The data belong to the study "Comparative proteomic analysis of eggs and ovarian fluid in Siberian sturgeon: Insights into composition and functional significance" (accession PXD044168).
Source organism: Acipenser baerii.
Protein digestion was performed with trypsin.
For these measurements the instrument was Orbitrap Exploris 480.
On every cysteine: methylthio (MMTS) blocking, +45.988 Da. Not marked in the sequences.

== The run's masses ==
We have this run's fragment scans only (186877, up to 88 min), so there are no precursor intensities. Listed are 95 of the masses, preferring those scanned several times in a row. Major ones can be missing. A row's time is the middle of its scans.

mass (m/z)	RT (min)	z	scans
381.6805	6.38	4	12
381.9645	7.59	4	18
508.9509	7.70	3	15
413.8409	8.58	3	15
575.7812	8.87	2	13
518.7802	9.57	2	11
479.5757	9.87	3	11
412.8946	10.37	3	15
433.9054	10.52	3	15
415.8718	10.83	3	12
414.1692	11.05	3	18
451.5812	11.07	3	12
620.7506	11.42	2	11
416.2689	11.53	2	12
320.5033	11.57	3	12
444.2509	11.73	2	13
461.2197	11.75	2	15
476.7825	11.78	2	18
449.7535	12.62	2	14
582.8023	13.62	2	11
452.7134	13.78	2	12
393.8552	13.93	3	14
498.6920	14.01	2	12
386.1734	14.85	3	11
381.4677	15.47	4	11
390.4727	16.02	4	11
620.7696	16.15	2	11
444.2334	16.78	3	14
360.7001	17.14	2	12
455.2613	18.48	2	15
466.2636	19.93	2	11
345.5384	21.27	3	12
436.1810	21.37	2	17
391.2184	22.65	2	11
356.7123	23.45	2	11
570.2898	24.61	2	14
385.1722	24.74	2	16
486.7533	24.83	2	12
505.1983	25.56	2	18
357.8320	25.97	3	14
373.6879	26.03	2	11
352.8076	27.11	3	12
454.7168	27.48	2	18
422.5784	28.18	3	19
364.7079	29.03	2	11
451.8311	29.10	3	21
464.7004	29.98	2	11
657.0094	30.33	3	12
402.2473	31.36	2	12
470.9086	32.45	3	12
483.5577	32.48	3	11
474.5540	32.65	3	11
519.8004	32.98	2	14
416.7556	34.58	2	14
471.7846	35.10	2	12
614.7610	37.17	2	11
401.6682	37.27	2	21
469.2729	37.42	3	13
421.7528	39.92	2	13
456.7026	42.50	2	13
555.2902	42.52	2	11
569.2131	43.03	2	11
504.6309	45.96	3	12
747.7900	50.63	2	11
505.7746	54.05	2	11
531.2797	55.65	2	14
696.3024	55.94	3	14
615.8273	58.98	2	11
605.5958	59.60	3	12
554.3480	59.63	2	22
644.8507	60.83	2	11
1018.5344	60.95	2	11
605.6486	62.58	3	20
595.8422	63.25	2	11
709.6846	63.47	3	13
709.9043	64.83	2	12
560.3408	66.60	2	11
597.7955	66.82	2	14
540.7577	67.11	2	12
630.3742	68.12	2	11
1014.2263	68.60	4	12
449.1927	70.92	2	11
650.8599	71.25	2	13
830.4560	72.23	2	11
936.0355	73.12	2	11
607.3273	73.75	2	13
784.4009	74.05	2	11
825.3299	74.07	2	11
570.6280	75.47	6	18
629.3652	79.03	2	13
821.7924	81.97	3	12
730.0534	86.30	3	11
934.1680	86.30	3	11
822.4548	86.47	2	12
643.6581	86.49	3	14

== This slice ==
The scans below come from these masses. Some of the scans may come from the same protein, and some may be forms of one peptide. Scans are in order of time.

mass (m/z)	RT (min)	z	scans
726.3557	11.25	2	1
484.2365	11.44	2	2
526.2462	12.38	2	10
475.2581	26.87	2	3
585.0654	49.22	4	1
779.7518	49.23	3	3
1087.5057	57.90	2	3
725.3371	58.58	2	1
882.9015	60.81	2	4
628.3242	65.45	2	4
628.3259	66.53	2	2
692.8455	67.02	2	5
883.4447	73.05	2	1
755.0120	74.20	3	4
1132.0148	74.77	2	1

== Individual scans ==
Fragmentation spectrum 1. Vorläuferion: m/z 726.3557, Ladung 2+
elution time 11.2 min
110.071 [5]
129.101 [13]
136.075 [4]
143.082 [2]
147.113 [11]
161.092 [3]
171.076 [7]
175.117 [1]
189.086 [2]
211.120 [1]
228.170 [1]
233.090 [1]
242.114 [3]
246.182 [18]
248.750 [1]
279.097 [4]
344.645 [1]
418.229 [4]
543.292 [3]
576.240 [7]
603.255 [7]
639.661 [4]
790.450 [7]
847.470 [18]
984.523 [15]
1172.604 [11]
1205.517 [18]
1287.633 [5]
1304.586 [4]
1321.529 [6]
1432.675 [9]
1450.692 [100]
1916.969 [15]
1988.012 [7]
Interpretation: YDSTHGPFKGDVK as its M+1 isotope, very strong, 99%
From: Glyceraldehyde-3-phosphate dehydrogenase (EOD39_11521, A0A444UNJ5, Acipenser ruthenus)
Assignments: y1+ +K 147.11; y2+ +V 246.18; y4+ +GD 418.23; y7+ +PFK 790.45; y8+ +G 847.47; y9+ +H 984.52; y10++ +T 543.29; y11+ +S 1172.60; y12+ +D 1287.63; b2+ +YD 279.10; b11+ 1205.52; b11++ 603.26; b12+ +V 1304.59; y1-H2O+ 129.10; y2-H2O+ 228.17; p+ 1450.69; int(ST-CO) 161.09; int(ST-H2O) 171.08; int(ST) 189.09; immonium H 110.07; immonium Y 136.08

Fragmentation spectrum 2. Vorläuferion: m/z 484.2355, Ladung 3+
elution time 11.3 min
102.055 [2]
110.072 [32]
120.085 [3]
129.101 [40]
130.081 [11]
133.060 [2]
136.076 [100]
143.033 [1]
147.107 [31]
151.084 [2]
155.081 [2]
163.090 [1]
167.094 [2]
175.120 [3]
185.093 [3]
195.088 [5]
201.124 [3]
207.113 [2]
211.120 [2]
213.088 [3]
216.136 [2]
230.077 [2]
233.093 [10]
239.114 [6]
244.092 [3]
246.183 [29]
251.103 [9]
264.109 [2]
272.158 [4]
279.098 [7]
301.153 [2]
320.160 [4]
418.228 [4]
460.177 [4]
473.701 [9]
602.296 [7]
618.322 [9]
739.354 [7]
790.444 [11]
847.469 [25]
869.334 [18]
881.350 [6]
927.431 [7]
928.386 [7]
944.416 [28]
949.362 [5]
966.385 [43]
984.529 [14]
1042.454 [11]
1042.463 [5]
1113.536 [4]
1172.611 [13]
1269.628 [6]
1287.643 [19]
Interpretation: YDSTHGPFKGDVK, very strong, 99%
From: Glyceraldehyde-3-phosphate dehydrogenase (EOD39_11521, A0A444UNJ5, Acipenser ruthenus)
Assignments: y2+ +VK 246.18; y4+ +GD 418.23; y7+ +PFK 790.44; y8+ +G 847.47; y9+ +H 984.53; y11+ +ST 1172.61; y12+ +D 1287.64; b2+ +YD 279.10; y1-H2O+ 129.10; y12-H2O+ 1269.63; a2+ 251.10; int(GP) 155.08; int(HG-CO) 167.09; int(HG) 195.09; int(TH-CO) 211.12; int(TH) 239.11; int(KGD) 301.15; immonium H 110.07; immonium Y 136.08

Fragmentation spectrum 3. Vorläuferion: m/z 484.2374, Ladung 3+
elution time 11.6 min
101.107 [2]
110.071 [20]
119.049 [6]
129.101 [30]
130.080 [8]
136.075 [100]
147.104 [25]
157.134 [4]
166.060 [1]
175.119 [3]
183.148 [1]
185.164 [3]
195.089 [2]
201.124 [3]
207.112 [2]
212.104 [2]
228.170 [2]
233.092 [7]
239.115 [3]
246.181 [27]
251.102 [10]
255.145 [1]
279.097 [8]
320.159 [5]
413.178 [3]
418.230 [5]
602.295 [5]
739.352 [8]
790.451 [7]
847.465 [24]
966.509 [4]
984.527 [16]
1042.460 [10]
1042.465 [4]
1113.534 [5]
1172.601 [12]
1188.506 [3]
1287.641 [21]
Same precursor as scan 2 and at about the same time. Recurring here: scan 2's b2+, y2+, y4+, y7+, y8+, y9+, y11+ and y12+.
Interpretation: YDSTHGPFKGDVK, very strong, 99%
From: Glyceraldehyde-3-phosphate dehydrogenase (EOD39_11521, A0A444UNJ5, Acipenser ruthenus)
Assignments: y2+ +VK 246.18; y4+ +GD 418.23; y7+ +PFK 790.45; y8+ +G 847.47; y9+ +H 984.53; y11+ +ST 1172.60; y12+ +D 1287.64; b2+ +YD 279.10; y1-H2O+ 129.10; y2-H2O+ 228.17; y9-H2O+ 966.51; b11-NH3+ 1188.51; a2+ 251.10; int(HG) 195.09; int(TH) 239.12; immonium K 101.11; immonium H 110.07; immonium Y 136.08

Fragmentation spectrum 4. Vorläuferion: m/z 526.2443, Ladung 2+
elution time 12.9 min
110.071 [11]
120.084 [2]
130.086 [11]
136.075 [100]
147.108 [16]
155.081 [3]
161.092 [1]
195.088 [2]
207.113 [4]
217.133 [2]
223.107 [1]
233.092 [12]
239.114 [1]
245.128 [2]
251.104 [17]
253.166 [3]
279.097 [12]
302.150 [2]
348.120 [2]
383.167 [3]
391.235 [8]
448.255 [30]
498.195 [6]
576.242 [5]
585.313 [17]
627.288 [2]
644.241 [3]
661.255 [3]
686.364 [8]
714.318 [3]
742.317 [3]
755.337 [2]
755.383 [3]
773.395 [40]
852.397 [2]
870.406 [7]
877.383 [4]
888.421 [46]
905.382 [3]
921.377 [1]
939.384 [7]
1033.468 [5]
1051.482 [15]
Compared with scan 2, the neutral mass is about 399.21 Da lighter. Recurring here: scan 2's b2+. Shifted by that mass: that scan's y7+ to 391.24 (y3+ here), y8+ to 448.26 (y4+ here), y9+ to 585.31 (y5+ here), y11+ to 773.40 (y7+ here), y12+ to 888.42 (y8+ here).
Interpretation: YDSTHGPFK, very strong, 99%
From: Glyceraldehyde-3-phosphate dehydrogenase (EOD39_11521, A0A444UNJ5, Acipenser ruthenus)
Assignments: y3+ +PFK 391.24; y4+ +G 448.26; y5+ +H 585.31; y6+ +T 686.36; y7+ +S 773.40; y8+ +D 888.42; b2+ +YD 279.10; b6+ 661.26; b8+ +PF 905.38; y1-NH3+ 130.09; y7-H2O+ 755.38; y8-H2O+ 870.41; b3-H2O+ 348.12; a2+ 251.10; a8+ 877.38; p+ 1051.48; int(GP) 155.08; int(HG) 195.09; int(PF-CO) 217.13; int(TH) 239.11; int(PF) 245.13; int(GPF) 302.15; int(STHG) 383.17; immonium H 110.07; immonium F 120.08; immonium Y 136.08

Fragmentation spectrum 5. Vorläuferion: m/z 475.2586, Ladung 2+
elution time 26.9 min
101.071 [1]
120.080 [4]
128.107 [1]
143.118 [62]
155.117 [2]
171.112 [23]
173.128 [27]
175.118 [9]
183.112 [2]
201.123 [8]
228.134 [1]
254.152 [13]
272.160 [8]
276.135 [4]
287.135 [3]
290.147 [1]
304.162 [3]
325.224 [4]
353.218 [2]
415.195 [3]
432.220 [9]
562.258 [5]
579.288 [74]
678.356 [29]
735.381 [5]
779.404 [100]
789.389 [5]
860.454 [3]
Interpretation: AVTVFQER, very strong, 99%
From: Glyceraldehyde-3-phosphate dehydrogenase (EOD39_11521, A0A444UNJ5, Acipenser ruthenus)
Assignments: y1+ +R 175.12; y2+ +E 304.16; y3+ +Q 432.22; y4+ +F 579.29; y4++ 290.15; y5+ +V 678.36; y6+ +T 779.40; b2+ +AV 171.11; b3+ +T 272.16; y2-NH3+ 287.14; y3-NH3+ 415.20; y4-NH3+ 562.26; y7-H2O+ 860.45; b3-H2O+ 254.15; b4-H2O+ 353.22; a2+ 143.12; int(VT-CO) 173.13; int(VT-H2O) 183.11; int(VT) 201.12; int(FQ) 276.14; immonium Q 101.07; immonium F 120.08

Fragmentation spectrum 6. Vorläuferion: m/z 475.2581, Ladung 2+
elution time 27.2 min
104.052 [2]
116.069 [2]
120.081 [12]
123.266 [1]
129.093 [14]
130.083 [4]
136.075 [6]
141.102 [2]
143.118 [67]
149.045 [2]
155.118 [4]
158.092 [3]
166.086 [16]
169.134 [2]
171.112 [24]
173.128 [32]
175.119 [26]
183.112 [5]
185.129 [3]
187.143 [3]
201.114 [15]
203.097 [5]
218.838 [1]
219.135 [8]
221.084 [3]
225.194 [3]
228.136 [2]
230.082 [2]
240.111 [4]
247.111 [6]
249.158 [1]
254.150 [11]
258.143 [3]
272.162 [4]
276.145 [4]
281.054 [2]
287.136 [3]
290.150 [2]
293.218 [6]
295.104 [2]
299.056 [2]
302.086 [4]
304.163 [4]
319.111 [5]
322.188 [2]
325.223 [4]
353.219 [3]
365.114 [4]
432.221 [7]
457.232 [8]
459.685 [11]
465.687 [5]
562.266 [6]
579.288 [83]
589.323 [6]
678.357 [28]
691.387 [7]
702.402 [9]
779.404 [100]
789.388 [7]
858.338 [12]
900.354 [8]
Same precursor as scan 5 and at about the same time. Shared peaks include that scan's b3+, y1+, y2+, y3+, y4+, y4++, y5+ and y6+.
Interpretation: AVTVFQER, very strong, 99%
From: Glyceraldehyde-3-phosphate dehydrogenase (EOD39_11521, A0A444UNJ5, Acipenser ruthenus)
Assignments: y1+ +R 175.12; y2+ +E 304.16; y3+ +Q 432.22; y4+ +F 579.29; y4++ 290.15; y5+ +V 678.36; y6+ +T 779.40; b2+ +AV 171.11; b3+ +T 272.16; y1-NH3+ 158.09; y2-NH3+ 287.14; y4-NH3+ 562.27; b3-H2O+ 254.15; b4-H2O+ 353.22; a2+ 143.12; immonium F 120.08

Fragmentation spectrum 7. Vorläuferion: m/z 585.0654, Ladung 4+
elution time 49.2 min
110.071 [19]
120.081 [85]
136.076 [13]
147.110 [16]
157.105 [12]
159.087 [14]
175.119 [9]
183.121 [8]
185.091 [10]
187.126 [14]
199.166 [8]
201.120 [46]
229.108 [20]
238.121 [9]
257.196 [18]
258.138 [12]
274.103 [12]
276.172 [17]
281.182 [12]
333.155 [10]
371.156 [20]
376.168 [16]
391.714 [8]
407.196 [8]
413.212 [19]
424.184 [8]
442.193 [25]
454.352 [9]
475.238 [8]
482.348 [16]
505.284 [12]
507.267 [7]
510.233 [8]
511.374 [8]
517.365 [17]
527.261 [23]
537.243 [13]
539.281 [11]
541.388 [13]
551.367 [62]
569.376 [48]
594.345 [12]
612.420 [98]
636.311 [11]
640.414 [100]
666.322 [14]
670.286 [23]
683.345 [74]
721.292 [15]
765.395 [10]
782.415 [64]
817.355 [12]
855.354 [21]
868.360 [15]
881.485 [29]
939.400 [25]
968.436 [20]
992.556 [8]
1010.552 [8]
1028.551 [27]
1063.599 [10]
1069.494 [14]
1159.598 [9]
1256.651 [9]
Interpretation: RVIISAPSADAPMFVVGVNHEK, very strong, 99%
From: Glyceraldehyde-3-phosphate dehydrogenase (EOD39_11521, A0A444UNJ5, Acipenser ruthenus)
Assignments: y3+ +HEK 413.21; y4+ +N 527.26; y6+ +GV 683.35; y7+ +V 782.42; y7++ 391.71; y8+ +V 881.49; y9+ +F 1028.55; y10+ +M 1159.60; y11+ +P 1256.65; b4+ 482.35; b5+ +S 569.38; b6+ +A 640.41; b10+ 1010.55; y4-NH3+ 510.23; y6-NH3+ 666.32; y7-NH3+ 765.40; b2-NH3++ 120.08; b5-H2O+ 551.37; b10-H2O+ 992.56; b11-H2O+ 1063.60; a4+ 454.35; a6+ 612.42; int(PS) 185.09; int(SAD) 274.10; int(PSAD) 371.16; int(PMF) 376.17; int(PSADA) 442.19; int(PMFV) 475.24; immonium H 110.07
Probable second peptide in the scan: VTLDDAFMEK, 2+, precursor 584.78. Ions: y3+ 407.20; y7+ 855.35; y8+ 968.44; y9+ 1069.49

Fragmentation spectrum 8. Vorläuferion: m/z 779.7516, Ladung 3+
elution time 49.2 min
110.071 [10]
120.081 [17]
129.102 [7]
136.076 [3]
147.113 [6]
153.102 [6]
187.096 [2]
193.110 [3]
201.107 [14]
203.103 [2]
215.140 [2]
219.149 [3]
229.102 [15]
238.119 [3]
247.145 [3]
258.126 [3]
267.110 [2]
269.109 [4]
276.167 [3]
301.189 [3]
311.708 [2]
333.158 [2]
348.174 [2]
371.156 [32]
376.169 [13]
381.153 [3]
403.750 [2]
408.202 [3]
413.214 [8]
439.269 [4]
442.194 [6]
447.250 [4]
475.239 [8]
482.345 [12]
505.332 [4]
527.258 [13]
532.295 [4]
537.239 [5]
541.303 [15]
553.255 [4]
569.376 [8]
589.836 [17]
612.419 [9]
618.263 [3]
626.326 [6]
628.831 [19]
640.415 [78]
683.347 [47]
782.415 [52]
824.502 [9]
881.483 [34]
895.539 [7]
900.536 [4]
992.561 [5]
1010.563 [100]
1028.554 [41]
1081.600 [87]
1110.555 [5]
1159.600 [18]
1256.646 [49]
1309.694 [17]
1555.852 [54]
Same neutral mass as scan 7, at another charge and at about the same time. Recurring here: that scan's y3+, y4+, y6+, y7+, y8+, y9+, y10+ and y11+.
Interpretation: RVIISAPSADAPMFVVGVNHEK, very strong, 99%
From: Glyceraldehyde-3-phosphate dehydrogenase (EOD39_11521, A0A444UNJ5, Acipenser ruthenus)
Assignments: y1+ +K 147.11; y3+ +HE 413.21; y4+ +N 527.26; y5+ +V 626.33; y6+ +G 683.35; y7+ +V 782.42; y8+ +V 881.48; y9+ +F 1028.55; y10+ +M 1159.60; y11+ +P 1256.65; y11++ 628.83; b4+ 482.35; b5+ +S 569.38; b6+ +A 640.42; b8+ +PS 824.50; b9+ +A 895.54; b10+ +D 1010.56; b11+ +A 1081.60; b11++ 541.30; b12++ +P 589.84; b13+ +M 1309.69; y1-H2O+ 129.10; b6-H2O++ 311.71; b8-H2O++ 403.75; b9-H2O++ 439.27; b10-H2O+ 992.56; b11-H2O++ 532.30; a6+ 612.42; int(PM-CO) 201.11; int(FV-CO) 219.15; int(PM) 229.10; int(FV) 247.15; int(HE) 267.11; int(PSAD) 371.16; int(PMF) 376.17; int(NHE) 381.15; int(GVNH) 408.20; int(PSADA) 442.19; int(PMFV) 475.24; immonium H 110.07; immonium F 120.08

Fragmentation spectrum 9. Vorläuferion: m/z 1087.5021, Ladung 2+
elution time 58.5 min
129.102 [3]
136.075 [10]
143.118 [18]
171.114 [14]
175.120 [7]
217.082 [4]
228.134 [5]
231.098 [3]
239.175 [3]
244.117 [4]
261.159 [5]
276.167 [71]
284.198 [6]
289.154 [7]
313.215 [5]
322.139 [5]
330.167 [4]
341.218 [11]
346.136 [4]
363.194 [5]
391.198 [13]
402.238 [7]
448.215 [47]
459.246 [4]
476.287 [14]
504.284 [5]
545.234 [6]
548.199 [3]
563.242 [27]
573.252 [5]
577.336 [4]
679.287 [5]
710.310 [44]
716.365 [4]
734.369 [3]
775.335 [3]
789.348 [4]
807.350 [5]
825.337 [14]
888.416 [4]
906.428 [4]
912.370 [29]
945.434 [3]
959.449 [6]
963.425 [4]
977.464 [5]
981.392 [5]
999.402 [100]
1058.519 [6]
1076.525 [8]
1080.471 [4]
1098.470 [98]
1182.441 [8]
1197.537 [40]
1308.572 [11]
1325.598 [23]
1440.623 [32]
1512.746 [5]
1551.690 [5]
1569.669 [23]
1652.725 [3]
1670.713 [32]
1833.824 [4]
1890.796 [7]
Interpretation: GILGYTEDQVVSSDFN(deam)GDTR, very strong, 99%
From: Glyceraldehyde-3-phosphate dehydrogenase (EOD39_11521, A0A444UNJ5, Acipenser ruthenus)
Assignments: y1+ +R 175.12; y2+ +T 276.17; y3+ +D 391.20; y4+ +G 448.22; y5+ +N(deam) 563.24; y6+ +F 710.31; y7+ +D 825.34; y8+ +S 912.37; y9+ +S 999.40; y10+ +V 1098.47; y11+ +V 1197.54; y12+ +Q 1325.60; y13+ +D 1440.62; y14+ +E 1569.67; y15+ +T 1670.71; y17+ +GY 1890.80; b2+ +GI 171.11; b3+ +L 284.20; b4+ +G 341.22; b5+ +Y 504.28; b7+ +TE 734.37; b9+ +DQ 977.46; b10+ +V 1076.53; y5-H2O+ 545.23; y9-H2O+ 981.39; y12-NH3+ 1308.57; b7-H2O+ 716.37; b9-H2O+ 959.45; b10-H2O+ 1058.52; a2+ 143.12; a5+ 476.29; int(DT) 217.08; int(QV) 228.13; int(TE) 231.10; int(GYT) 322.14; immonium Y 136.08

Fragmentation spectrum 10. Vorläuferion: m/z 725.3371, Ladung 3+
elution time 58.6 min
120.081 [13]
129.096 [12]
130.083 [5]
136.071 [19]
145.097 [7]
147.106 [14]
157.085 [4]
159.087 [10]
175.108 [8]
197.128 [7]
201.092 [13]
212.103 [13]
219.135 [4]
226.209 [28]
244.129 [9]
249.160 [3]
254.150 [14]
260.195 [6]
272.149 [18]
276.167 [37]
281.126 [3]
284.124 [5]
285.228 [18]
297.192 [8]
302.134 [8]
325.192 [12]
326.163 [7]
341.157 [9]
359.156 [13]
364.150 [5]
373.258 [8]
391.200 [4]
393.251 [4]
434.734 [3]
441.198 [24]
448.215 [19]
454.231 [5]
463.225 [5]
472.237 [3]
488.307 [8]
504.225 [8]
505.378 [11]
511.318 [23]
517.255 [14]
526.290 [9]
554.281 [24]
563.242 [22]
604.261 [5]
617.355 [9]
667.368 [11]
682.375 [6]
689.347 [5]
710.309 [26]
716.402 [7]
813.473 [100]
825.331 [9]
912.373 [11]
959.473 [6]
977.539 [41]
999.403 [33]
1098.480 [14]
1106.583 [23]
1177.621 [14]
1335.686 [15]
Same neutral mass as scan 9, in a different charge state and at about the same time. The peaks in common include that scan's y2+, y4+, y5+, y6+, y7+, y8+, y9+ and y10+.
Interpretation: GILGYTEDQVVSSDFN(deam)GDTR, strong, 90%
From: Glyceraldehyde-3-phosphate dehydrogenase (EOD39_11521, A0A444UNJ5, Acipenser ruthenus)
Assignments: y2+ +TR 276.17; y4+ +GD 448.22; y5+ +N(deam) 563.24; y6+ +F 710.31; y7+ +D 825.33; y8+ +S 912.37; y9+ +S 999.40; y10+ +V 1098.48; immonium F 120.08

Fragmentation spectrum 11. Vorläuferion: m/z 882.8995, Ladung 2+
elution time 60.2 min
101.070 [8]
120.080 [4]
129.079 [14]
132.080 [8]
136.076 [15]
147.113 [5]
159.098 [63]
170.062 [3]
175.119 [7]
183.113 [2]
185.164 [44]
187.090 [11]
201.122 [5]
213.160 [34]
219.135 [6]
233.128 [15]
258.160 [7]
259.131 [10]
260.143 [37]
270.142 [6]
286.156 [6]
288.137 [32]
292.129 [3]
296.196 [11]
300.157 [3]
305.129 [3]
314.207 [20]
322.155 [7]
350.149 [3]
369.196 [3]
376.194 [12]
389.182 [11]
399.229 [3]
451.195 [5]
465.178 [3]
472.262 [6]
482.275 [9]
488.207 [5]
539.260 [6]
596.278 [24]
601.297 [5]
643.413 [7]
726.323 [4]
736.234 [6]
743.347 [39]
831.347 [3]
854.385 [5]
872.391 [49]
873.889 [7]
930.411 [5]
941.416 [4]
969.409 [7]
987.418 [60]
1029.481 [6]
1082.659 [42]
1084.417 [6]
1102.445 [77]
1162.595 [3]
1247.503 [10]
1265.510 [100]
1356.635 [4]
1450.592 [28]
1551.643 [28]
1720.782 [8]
Interpretation: LVTWYDN(deam)EFGYSNR, very strong, 99%
From: Glyceraldehyde-3-phosphate dehydrogenase (EOD39_11521, A0A444UNJ5, Acipenser ruthenus)
Assignments: y1+ +R 175.12; y3+ +SN 376.19; y4+ +Y 539.26; y5+ +G 596.28; y6+ +F 743.35; y7+ +E 872.39; y8+ +N(deam) 987.42; y9+ +D 1102.45; y10+ +Y 1265.51; b2+ +LV 213.16; b3+ +T 314.21; y6-NH3+ 726.32; y7-H2O+ 854.39; y8-H2O+ 969.41; y10-H2O+ 1247.50; b3-H2O+ 296.20; b4-H2O+ 482.28; a2+ 185.16; p-H2O++ 873.89; int(VT-H2O) 183.11; int(VT) 201.12; int(WY-CO) 322.16; int(WY) 350.15; int(TWY) 451.20; int(WYD) 465.18; immonium F 120.08; immonium Y 136.08

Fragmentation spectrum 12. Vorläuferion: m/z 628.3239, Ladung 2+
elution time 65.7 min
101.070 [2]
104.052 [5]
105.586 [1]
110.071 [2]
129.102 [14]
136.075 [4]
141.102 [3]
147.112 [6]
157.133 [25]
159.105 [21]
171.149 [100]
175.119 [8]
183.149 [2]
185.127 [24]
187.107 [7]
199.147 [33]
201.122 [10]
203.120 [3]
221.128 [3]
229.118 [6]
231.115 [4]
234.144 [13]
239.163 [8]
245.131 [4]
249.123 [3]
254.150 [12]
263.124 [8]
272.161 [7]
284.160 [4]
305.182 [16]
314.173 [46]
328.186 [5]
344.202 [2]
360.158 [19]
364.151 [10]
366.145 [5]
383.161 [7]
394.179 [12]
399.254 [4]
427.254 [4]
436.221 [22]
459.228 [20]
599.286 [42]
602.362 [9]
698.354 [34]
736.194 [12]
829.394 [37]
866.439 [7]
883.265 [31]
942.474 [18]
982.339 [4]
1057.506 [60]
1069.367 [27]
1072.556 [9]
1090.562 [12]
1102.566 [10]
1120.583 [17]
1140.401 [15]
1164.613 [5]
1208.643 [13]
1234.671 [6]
Interpretation: VVDLMVYMASK, very strong, 99%
From: Glyceraldehyde-3-phosphate dehydrogenase (EOD39_11521, A0A444UNJ5, Acipenser ruthenus)
Assignments: y1+ +K 147.11; y2+ +S 234.14; y3+ +A 305.18; y4+ +M 436.22; y5+ +Y 599.29; y6+ +V 698.35; y7+ +M 829.39; y8+ +L 942.47; y9+ +D 1057.51; b2+ +VV 199.15; b3+ +D 314.17; b4+ +L 427.25; y1-H2O+ 129.10; a2+ 171.15; int(DL-CO) 201.12; int(MV-CO) 203.12; int(DL) 229.12; int(MV) 231.12; int(LM) 245.13; int(VDL) 328.19; int(LMV) 344.20; int(DLM) 360.16; int(YMA) 366.15; int(MVY) 394.18; int(VDLM) 459.23; immonium M 104.05; immonium Y 136.08

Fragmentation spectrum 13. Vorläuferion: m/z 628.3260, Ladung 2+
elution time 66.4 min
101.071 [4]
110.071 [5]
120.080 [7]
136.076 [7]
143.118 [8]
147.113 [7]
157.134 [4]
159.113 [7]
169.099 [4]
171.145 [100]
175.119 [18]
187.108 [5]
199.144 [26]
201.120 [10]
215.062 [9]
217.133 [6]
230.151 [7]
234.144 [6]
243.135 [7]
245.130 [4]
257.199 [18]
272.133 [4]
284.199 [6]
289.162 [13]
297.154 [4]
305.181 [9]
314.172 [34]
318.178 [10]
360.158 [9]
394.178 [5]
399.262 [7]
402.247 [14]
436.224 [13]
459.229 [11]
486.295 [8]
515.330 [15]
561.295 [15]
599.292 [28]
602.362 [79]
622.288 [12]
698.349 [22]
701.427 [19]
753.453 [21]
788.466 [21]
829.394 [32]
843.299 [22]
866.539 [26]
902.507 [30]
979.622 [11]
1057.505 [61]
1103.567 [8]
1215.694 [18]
Same precursor as scan 12. The peaks in common include that scan's y1+, y2+, y3+, y4+, y5+, y6+, y7+ and y9+.
Interpretation: VVDLMVYMASK, very strong, 99%
From: Glyceraldehyde-3-phosphate dehydrogenase (EOD39_11521, A0A444UNJ5, Acipenser ruthenus)
Assignments: y1+ +K 147.11; y2+ +S 234.14; y3+ +A 305.18; y4+ +M 436.22; y5+ +Y 599.29; y6+ +V 698.35; y7+ +M 829.39; y9+ +DL 1057.51; b2+ +VV 199.14; b3+ +D 314.17; int(DLM) 360.16; int(MVY) 394.18; int(VDLM) 459.23; immonium Y 136.08

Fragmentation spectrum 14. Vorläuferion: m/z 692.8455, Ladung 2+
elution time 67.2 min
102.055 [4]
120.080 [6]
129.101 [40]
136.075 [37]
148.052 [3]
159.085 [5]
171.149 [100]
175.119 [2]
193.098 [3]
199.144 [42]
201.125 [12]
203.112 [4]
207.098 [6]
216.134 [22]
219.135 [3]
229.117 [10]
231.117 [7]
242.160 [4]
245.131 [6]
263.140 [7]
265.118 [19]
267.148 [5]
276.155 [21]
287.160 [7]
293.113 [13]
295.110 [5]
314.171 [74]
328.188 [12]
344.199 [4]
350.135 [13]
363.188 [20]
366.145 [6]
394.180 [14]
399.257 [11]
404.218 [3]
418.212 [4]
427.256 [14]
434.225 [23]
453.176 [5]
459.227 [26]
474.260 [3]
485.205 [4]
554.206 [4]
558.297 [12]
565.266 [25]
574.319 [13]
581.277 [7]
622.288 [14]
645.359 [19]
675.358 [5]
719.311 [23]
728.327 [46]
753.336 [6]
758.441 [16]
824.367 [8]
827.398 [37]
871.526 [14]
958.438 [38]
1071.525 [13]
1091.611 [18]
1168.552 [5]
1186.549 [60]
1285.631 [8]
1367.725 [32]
Compared with scan 13, this peptide measures about 129.04 Da heavier. Shared peaks include scan 13's b2+ and b3+. Moved by the same mass: that scan's y1+ to 276.16 (y2+ here), y2+ to 363.19 (y3+ here), y3+ to 434.23 (y4+ here), y4+ to 565.27 (y5+ here), y5+ to 728.33 (y6+ here).
Interpretation: VVDLMVYMASKE, very strong, 99%
From: Glyceraldehyde-3-phosphate dehydrogenase (EOD39_11521, A0A444UNJ5, Acipenser ruthenus)
Assignments: y2+ +KE 276.16; y3+ +S 363.19; y4+ +A 434.23; y5+ +M 565.27; y6+ +Y 728.33; y7+ +V 827.40; y8+ +M 958.44; y9+ +L 1071.53; y10+ +D 1186.55; y11+ +V 1285.63; b2+ +VV 199.14; b3+ +D 314.17; b4+ +L 427.26; b5+ +M 558.30; a2+ 171.15; int(DL-CO) 201.13; int(SK) 216.13; int(DL) 229.12; int(MV) 231.12; int(LM) 245.13; int(VY) 263.14; int(YM) 295.11; int(VDL) 328.19; int(LMV) 344.20; int(MVY) 394.18; int(MASK) 418.21; int(VDLM) 459.23; immonium E 102.06; immonium Y 136.08
Probable second peptide in the scan: YEGYLLAGLQEK, 2+, precursor 692.36. Ions: b2+ 293.11; b3+ 350.14; y3+ 404.22; y5+ 574.32; y6+ 645.36; y7+ 758.44; y8+ 871.53; y10+ 1091.61

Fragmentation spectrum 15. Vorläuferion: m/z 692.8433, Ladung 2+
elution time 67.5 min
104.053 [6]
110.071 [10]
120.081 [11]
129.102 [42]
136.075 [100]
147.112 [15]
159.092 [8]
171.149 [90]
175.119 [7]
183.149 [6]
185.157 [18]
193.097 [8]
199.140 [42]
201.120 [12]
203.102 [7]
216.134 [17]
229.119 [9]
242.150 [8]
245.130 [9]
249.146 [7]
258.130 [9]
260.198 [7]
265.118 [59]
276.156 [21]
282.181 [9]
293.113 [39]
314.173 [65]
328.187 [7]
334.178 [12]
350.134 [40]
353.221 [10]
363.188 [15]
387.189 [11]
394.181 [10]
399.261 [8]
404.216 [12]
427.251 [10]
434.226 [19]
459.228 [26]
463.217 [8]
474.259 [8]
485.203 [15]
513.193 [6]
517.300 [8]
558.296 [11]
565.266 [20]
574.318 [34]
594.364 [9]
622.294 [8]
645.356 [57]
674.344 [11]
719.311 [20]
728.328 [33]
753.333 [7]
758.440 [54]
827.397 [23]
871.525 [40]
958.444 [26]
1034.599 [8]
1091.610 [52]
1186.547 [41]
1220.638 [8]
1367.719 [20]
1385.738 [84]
Same precursor as scan 14 and at about the same time. Shared peaks include scan 14's y2+, y3+, y4+, y5+, y6+, y7+, y8+ and y10+.
Interpretation: VVDLMVYMASKE, very strong, 99%
From: Glyceraldehyde-3-phosphate dehydrogenase (EOD39_11521, A0A444UNJ5, Acipenser ruthenus)
Assignments: y2+ +KE 276.16; y3+ +S 363.19; y4+ +A 434.23; y5+ +M 565.27; y6+ +Y 728.33; y7+ +V 827.40; y8+ +M 958.44; y10+ +DL 1186.55; b3+ +VVD 314.17; b4+ +L 427.25; b5+ +M 558.30; a2+ 171.15; a4+ 399.26; int(VDL) 328.19; int(MVY) 394.18; int(VDLM) 459.23; immonium M 104.05; immonium Y 136.08
Probable second peptide in the scan: YEGYLLAGLQEK, 2+, precursor 692.36. Ions: y1+ 147.11; b2+ 293.11; b3+ 350.13; y3+ 404.22; y4+ 517.30; y5+ 574.32; y6+ 645.36; y7+ 758.44; y8+ 871.53; y10+ 1091.61

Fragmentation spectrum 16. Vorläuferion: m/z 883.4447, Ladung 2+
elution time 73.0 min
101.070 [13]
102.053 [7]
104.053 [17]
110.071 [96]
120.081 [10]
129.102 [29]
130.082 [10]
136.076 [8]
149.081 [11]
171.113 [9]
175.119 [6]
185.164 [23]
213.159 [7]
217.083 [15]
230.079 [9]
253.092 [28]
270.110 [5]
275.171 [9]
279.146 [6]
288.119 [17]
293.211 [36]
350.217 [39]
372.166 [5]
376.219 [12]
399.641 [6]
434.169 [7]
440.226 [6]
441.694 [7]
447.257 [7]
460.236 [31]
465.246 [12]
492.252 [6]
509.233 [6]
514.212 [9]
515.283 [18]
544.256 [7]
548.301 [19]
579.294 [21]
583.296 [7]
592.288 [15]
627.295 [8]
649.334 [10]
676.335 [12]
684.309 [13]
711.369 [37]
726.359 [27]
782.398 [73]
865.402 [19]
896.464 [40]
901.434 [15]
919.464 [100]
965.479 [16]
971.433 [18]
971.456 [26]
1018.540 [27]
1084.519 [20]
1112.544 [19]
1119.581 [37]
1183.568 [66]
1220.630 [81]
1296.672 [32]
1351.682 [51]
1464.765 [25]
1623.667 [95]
Interpretation: VEGLM(ox)TTVHAYTATQK, very strong, 99%
From: Glyceraldehyde-3-phosphate dehydrogenase (EOD39_11521, A0A444UNJ5, Acipenser ruthenus)
Assignments: y2+ +QK 275.17; y3+ +T 376.22; y4+ +A 447.26; y5+ +T 548.30; y6+ +Y 711.37; y7+ +A 782.40; y8+ +H 919.46; y8++ 460.24; y9+ +V 1018.54; y10+ +T 1119.58; y11+ +T 1220.63; y1-H2O+ 129.10; int(HAY) 372.17; immonium Q 101.07; immonium M 104.05; immonium H 110.07; immonium Y 136.08

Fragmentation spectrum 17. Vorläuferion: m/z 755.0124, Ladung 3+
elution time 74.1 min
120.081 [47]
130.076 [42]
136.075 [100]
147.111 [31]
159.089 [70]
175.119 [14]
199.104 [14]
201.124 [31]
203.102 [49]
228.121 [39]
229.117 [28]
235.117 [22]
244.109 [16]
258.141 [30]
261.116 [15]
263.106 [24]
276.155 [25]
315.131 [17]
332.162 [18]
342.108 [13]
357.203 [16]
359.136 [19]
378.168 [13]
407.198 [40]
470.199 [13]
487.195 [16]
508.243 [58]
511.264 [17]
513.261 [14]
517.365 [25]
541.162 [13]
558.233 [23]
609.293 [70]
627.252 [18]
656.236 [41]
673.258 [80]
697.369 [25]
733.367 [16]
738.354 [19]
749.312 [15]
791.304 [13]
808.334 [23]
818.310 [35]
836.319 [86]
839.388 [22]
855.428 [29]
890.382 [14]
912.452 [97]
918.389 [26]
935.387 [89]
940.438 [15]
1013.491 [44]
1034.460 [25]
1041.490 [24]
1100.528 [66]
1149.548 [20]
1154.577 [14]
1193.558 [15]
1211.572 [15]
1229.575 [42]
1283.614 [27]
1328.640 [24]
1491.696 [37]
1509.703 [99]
Interpretation: WGDAGADYVVESTGVFTTMEK, very strong, 99%
From: Glyceraldehyde-3-phosphate dehydrogenase (EOD39_11521, A0A444UNJ5, Acipenser ruthenus)
Assignments: y1+ +K 147.11; y2+ +E 276.16; y3+ +M 407.20; y4+ +T 508.24; y5+ +T 609.29; y7+ +VF 855.43; y8+ +G 912.45; y9+ +T 1013.49; y10+ +S 1100.53; y11+ +E 1229.58; y12+ +V 1328.64; b2+ +WG 244.11; b3+ +D 359.14; b5+ +AG 487.20; b6+ +A 558.23; b7+ +D 673.26; b8+ +Y 836.32; b9+ +V 935.39; b10+ +V 1034.46; y2-H2O+ 258.14; y6-H2O+ 738.35; y11-H2O+ 1211.57; b8-H2O+ 818.31; int(VE-CO) 201.12; int(TT) 203.10; int(VE) 229.12; int(DAGA) 315.13; int(DYV) 378.17; immonium F 120.08; immonium Y 136.08; immonium W 159.09

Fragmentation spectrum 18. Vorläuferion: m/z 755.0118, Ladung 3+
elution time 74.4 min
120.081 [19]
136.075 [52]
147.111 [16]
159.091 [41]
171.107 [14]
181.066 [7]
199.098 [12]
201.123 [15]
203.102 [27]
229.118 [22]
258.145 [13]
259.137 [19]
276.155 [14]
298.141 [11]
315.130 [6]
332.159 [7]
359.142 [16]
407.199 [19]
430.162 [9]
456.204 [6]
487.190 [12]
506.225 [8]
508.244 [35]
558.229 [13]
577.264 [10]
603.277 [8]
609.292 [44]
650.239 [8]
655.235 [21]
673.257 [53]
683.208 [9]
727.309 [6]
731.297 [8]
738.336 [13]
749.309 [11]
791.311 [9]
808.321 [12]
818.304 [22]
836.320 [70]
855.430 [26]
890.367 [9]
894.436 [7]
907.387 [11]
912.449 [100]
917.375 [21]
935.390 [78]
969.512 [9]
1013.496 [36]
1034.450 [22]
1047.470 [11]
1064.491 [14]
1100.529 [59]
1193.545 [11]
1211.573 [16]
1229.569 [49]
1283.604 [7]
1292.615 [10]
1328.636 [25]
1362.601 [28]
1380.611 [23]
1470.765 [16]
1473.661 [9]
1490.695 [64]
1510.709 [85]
The same precursor as scan 17 and at about the same time. The peaks in common include that scan's y4+, y5+, y7+, y8+, y9+, y10+, y11+ and y12+.
Interpretation: WGDAGADYVVESTGVFTTMEK, very strong, 98%
From: Glyceraldehyde-3-phosphate dehydrogenase (EOD39_11521, A0A444UNJ5, Acipenser ruthenus)
Assignments: y1+ +K 147.11; y2+ +E 276.16; y3+ +M 407.20; y4+ +T 508.24; y5+ +T 609.29; y7+ +VF 855.43; y8+ +G 912.45; y9+ +T 1013.50; y10+ +S 1100.53; y11+ +E 1229.57; y12+ +V 1328.64; b5+ 487.19; b6+ +A 558.23; b7+ +D 673.26; b8+ +Y 836.32; b9+ +V 935.39; b10+ +V 1034.45; y2-H2O+ 258.15; y8-H2O+ 894.44; y11-H2O+ 1211.57; b8-H2O+ 818.30; b9-H2O+ 917.38; a8+ 808.32; int(VE-CO) 201.12; int(TT) 203.10; int(VE) 229.12; int(DAGA) 315.13; immonium F 120.08; immonium Y 136.08; immonium W 159.09

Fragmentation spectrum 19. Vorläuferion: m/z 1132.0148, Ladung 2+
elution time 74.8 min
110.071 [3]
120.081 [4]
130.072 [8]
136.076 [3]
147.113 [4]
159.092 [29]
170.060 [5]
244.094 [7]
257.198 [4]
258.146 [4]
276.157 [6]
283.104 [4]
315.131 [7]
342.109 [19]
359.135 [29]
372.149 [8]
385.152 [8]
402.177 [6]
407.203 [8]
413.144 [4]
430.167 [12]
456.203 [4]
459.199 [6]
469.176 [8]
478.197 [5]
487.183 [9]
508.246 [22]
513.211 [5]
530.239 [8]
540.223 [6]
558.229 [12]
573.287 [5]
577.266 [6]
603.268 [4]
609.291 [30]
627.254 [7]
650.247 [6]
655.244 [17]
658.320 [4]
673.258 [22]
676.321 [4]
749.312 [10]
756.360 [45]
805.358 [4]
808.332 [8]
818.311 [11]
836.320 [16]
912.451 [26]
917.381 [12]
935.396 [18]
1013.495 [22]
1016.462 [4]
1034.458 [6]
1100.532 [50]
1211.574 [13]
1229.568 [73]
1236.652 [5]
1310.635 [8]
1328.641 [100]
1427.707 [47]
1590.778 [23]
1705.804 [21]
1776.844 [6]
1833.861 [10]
The same neutral mass as scan 17, in a different charge state. Recurring here: scan 17's y2+, y4+, y5+, y8+, y9+, y10+, y11+ and y12+.
Interpretation: WGDAGADYVVESTGVFTTMEK, very strong, 98%
From: Glyceraldehyde-3-phosphate dehydrogenase (EOD39_11521, A0A444UNJ5, Acipenser ruthenus)
Assignments: y1+ +K 147.11; y2+ +E 276.16; y4+ +TM 508.25; y5+ +T 609.29; y6+ +F 756.36; y8+ +GV 912.45; y9+ +T 1013.50; y10+ +S 1100.53; y11+ +E 1229.57; y12+ +V 1328.64; y13+ +V 1427.71; y14+ +Y 1590.78; y15+ +D 1705.80; y16+ +A 1776.84; y17+ +G 1833.86; b3+ +WGD 359.14; b4+ +A 430.17; b6+ +GA 558.23; b7+ +D 673.26; b8+ +Y 836.32; b9+ +V 935.40; b10+ +V 1034.46; y2-H2O+ 258.15; y11-H2O+ 1211.57; y12-H2O+ 1310.64; b6-H2O+ 540.22; b7-H2O+ 655.24; b8-H2O+ 818.31; b9-H2O+ 917.38; a4+ 402.18; a6+ 530.24; a8+ 808.33; int(GDA) 244.09; int(DAGA) 315.13; immonium F 120.08; immonium Y 136.08; immonium W 159.09

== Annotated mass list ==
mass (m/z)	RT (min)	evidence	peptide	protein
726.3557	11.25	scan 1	YDSTHGPFKGDVK as its M+1 isotope	Glyceraldehyde-3-phosphate dehydrogenase (A0A444UNJ5)
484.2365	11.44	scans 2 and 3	YDSTHGPFKGDVK	Glyceraldehyde-3-phosphate dehydrogenase (A0A444UNJ5)
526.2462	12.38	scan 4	YDSTHGPFK	Glyceraldehyde-3-phosphate dehydrogenase (A0A444UNJ5)
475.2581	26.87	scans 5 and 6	AVTVFQER	Glyceraldehyde-3-phosphate dehydrogenase (A0A444UNJ5)
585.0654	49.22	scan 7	RVIISAPSADAPMFVVGVNHEK	Glyceraldehyde-3-phosphate dehydrogenase (A0A444UNJ5)
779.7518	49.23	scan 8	RVIISAPSADAPMFVVGVNHEK	Glyceraldehyde-3-phosphate dehydrogenase (A0A444UNJ5)
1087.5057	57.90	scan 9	GILGYTEDQVVSSDFN(deam)GDTR	Glyceraldehyde-3-phosphate dehydrogenase (A0A444UNJ5)
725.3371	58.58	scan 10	GILGYTEDQVVSSDFN(deam)GDTR	Glyceraldehyde-3-phosphate dehydrogenase (A0A444UNJ5)
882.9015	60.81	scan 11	LVTWYDN(deam)EFGYSNR	Glyceraldehyde-3-phosphate dehydrogenase (A0A444UNJ5)
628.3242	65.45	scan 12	VVDLMVYMASK	Glyceraldehyde-3-phosphate dehydrogenase (A0A444UNJ5)
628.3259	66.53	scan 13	VVDLMVYMASK	Glyceraldehyde-3-phosphate dehydrogenase (A0A444UNJ5)
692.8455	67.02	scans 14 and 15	VVDLMVYMASKE	Glyceraldehyde-3-phosphate dehydrogenase (A0A444UNJ5)
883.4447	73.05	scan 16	VEGLM(ox)TTVHAYTATQK	Glyceraldehyde-3-phosphate dehydrogenase (A0A444UNJ5)
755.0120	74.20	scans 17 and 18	WGDAGADYVVESTGVFTTMEK	Glyceraldehyde-3-phosphate dehydrogenase (A0A444UNJ5)
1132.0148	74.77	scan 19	WGDAGADYVVESTGVFTTMEK	Glyceraldehyde-3-phosphate dehydrogenase (A0A444UNJ5)

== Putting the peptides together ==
- Scans 1, 2, 3, 4, 5, 6, 7, 8, 9, 10, 11, 12, 13, 14, 15, 16, 17, 18 and 19: 10 peptides of Glyceraldehyde-3-phosphate dehydrogenase (EOD39_11521, A0A444UNJ5, Acipenser ruthenus). These scans cover residues 47-59, 71-78, 85-105, 116-137, 169-184, 270-289 and 308-333 of its 333 residues.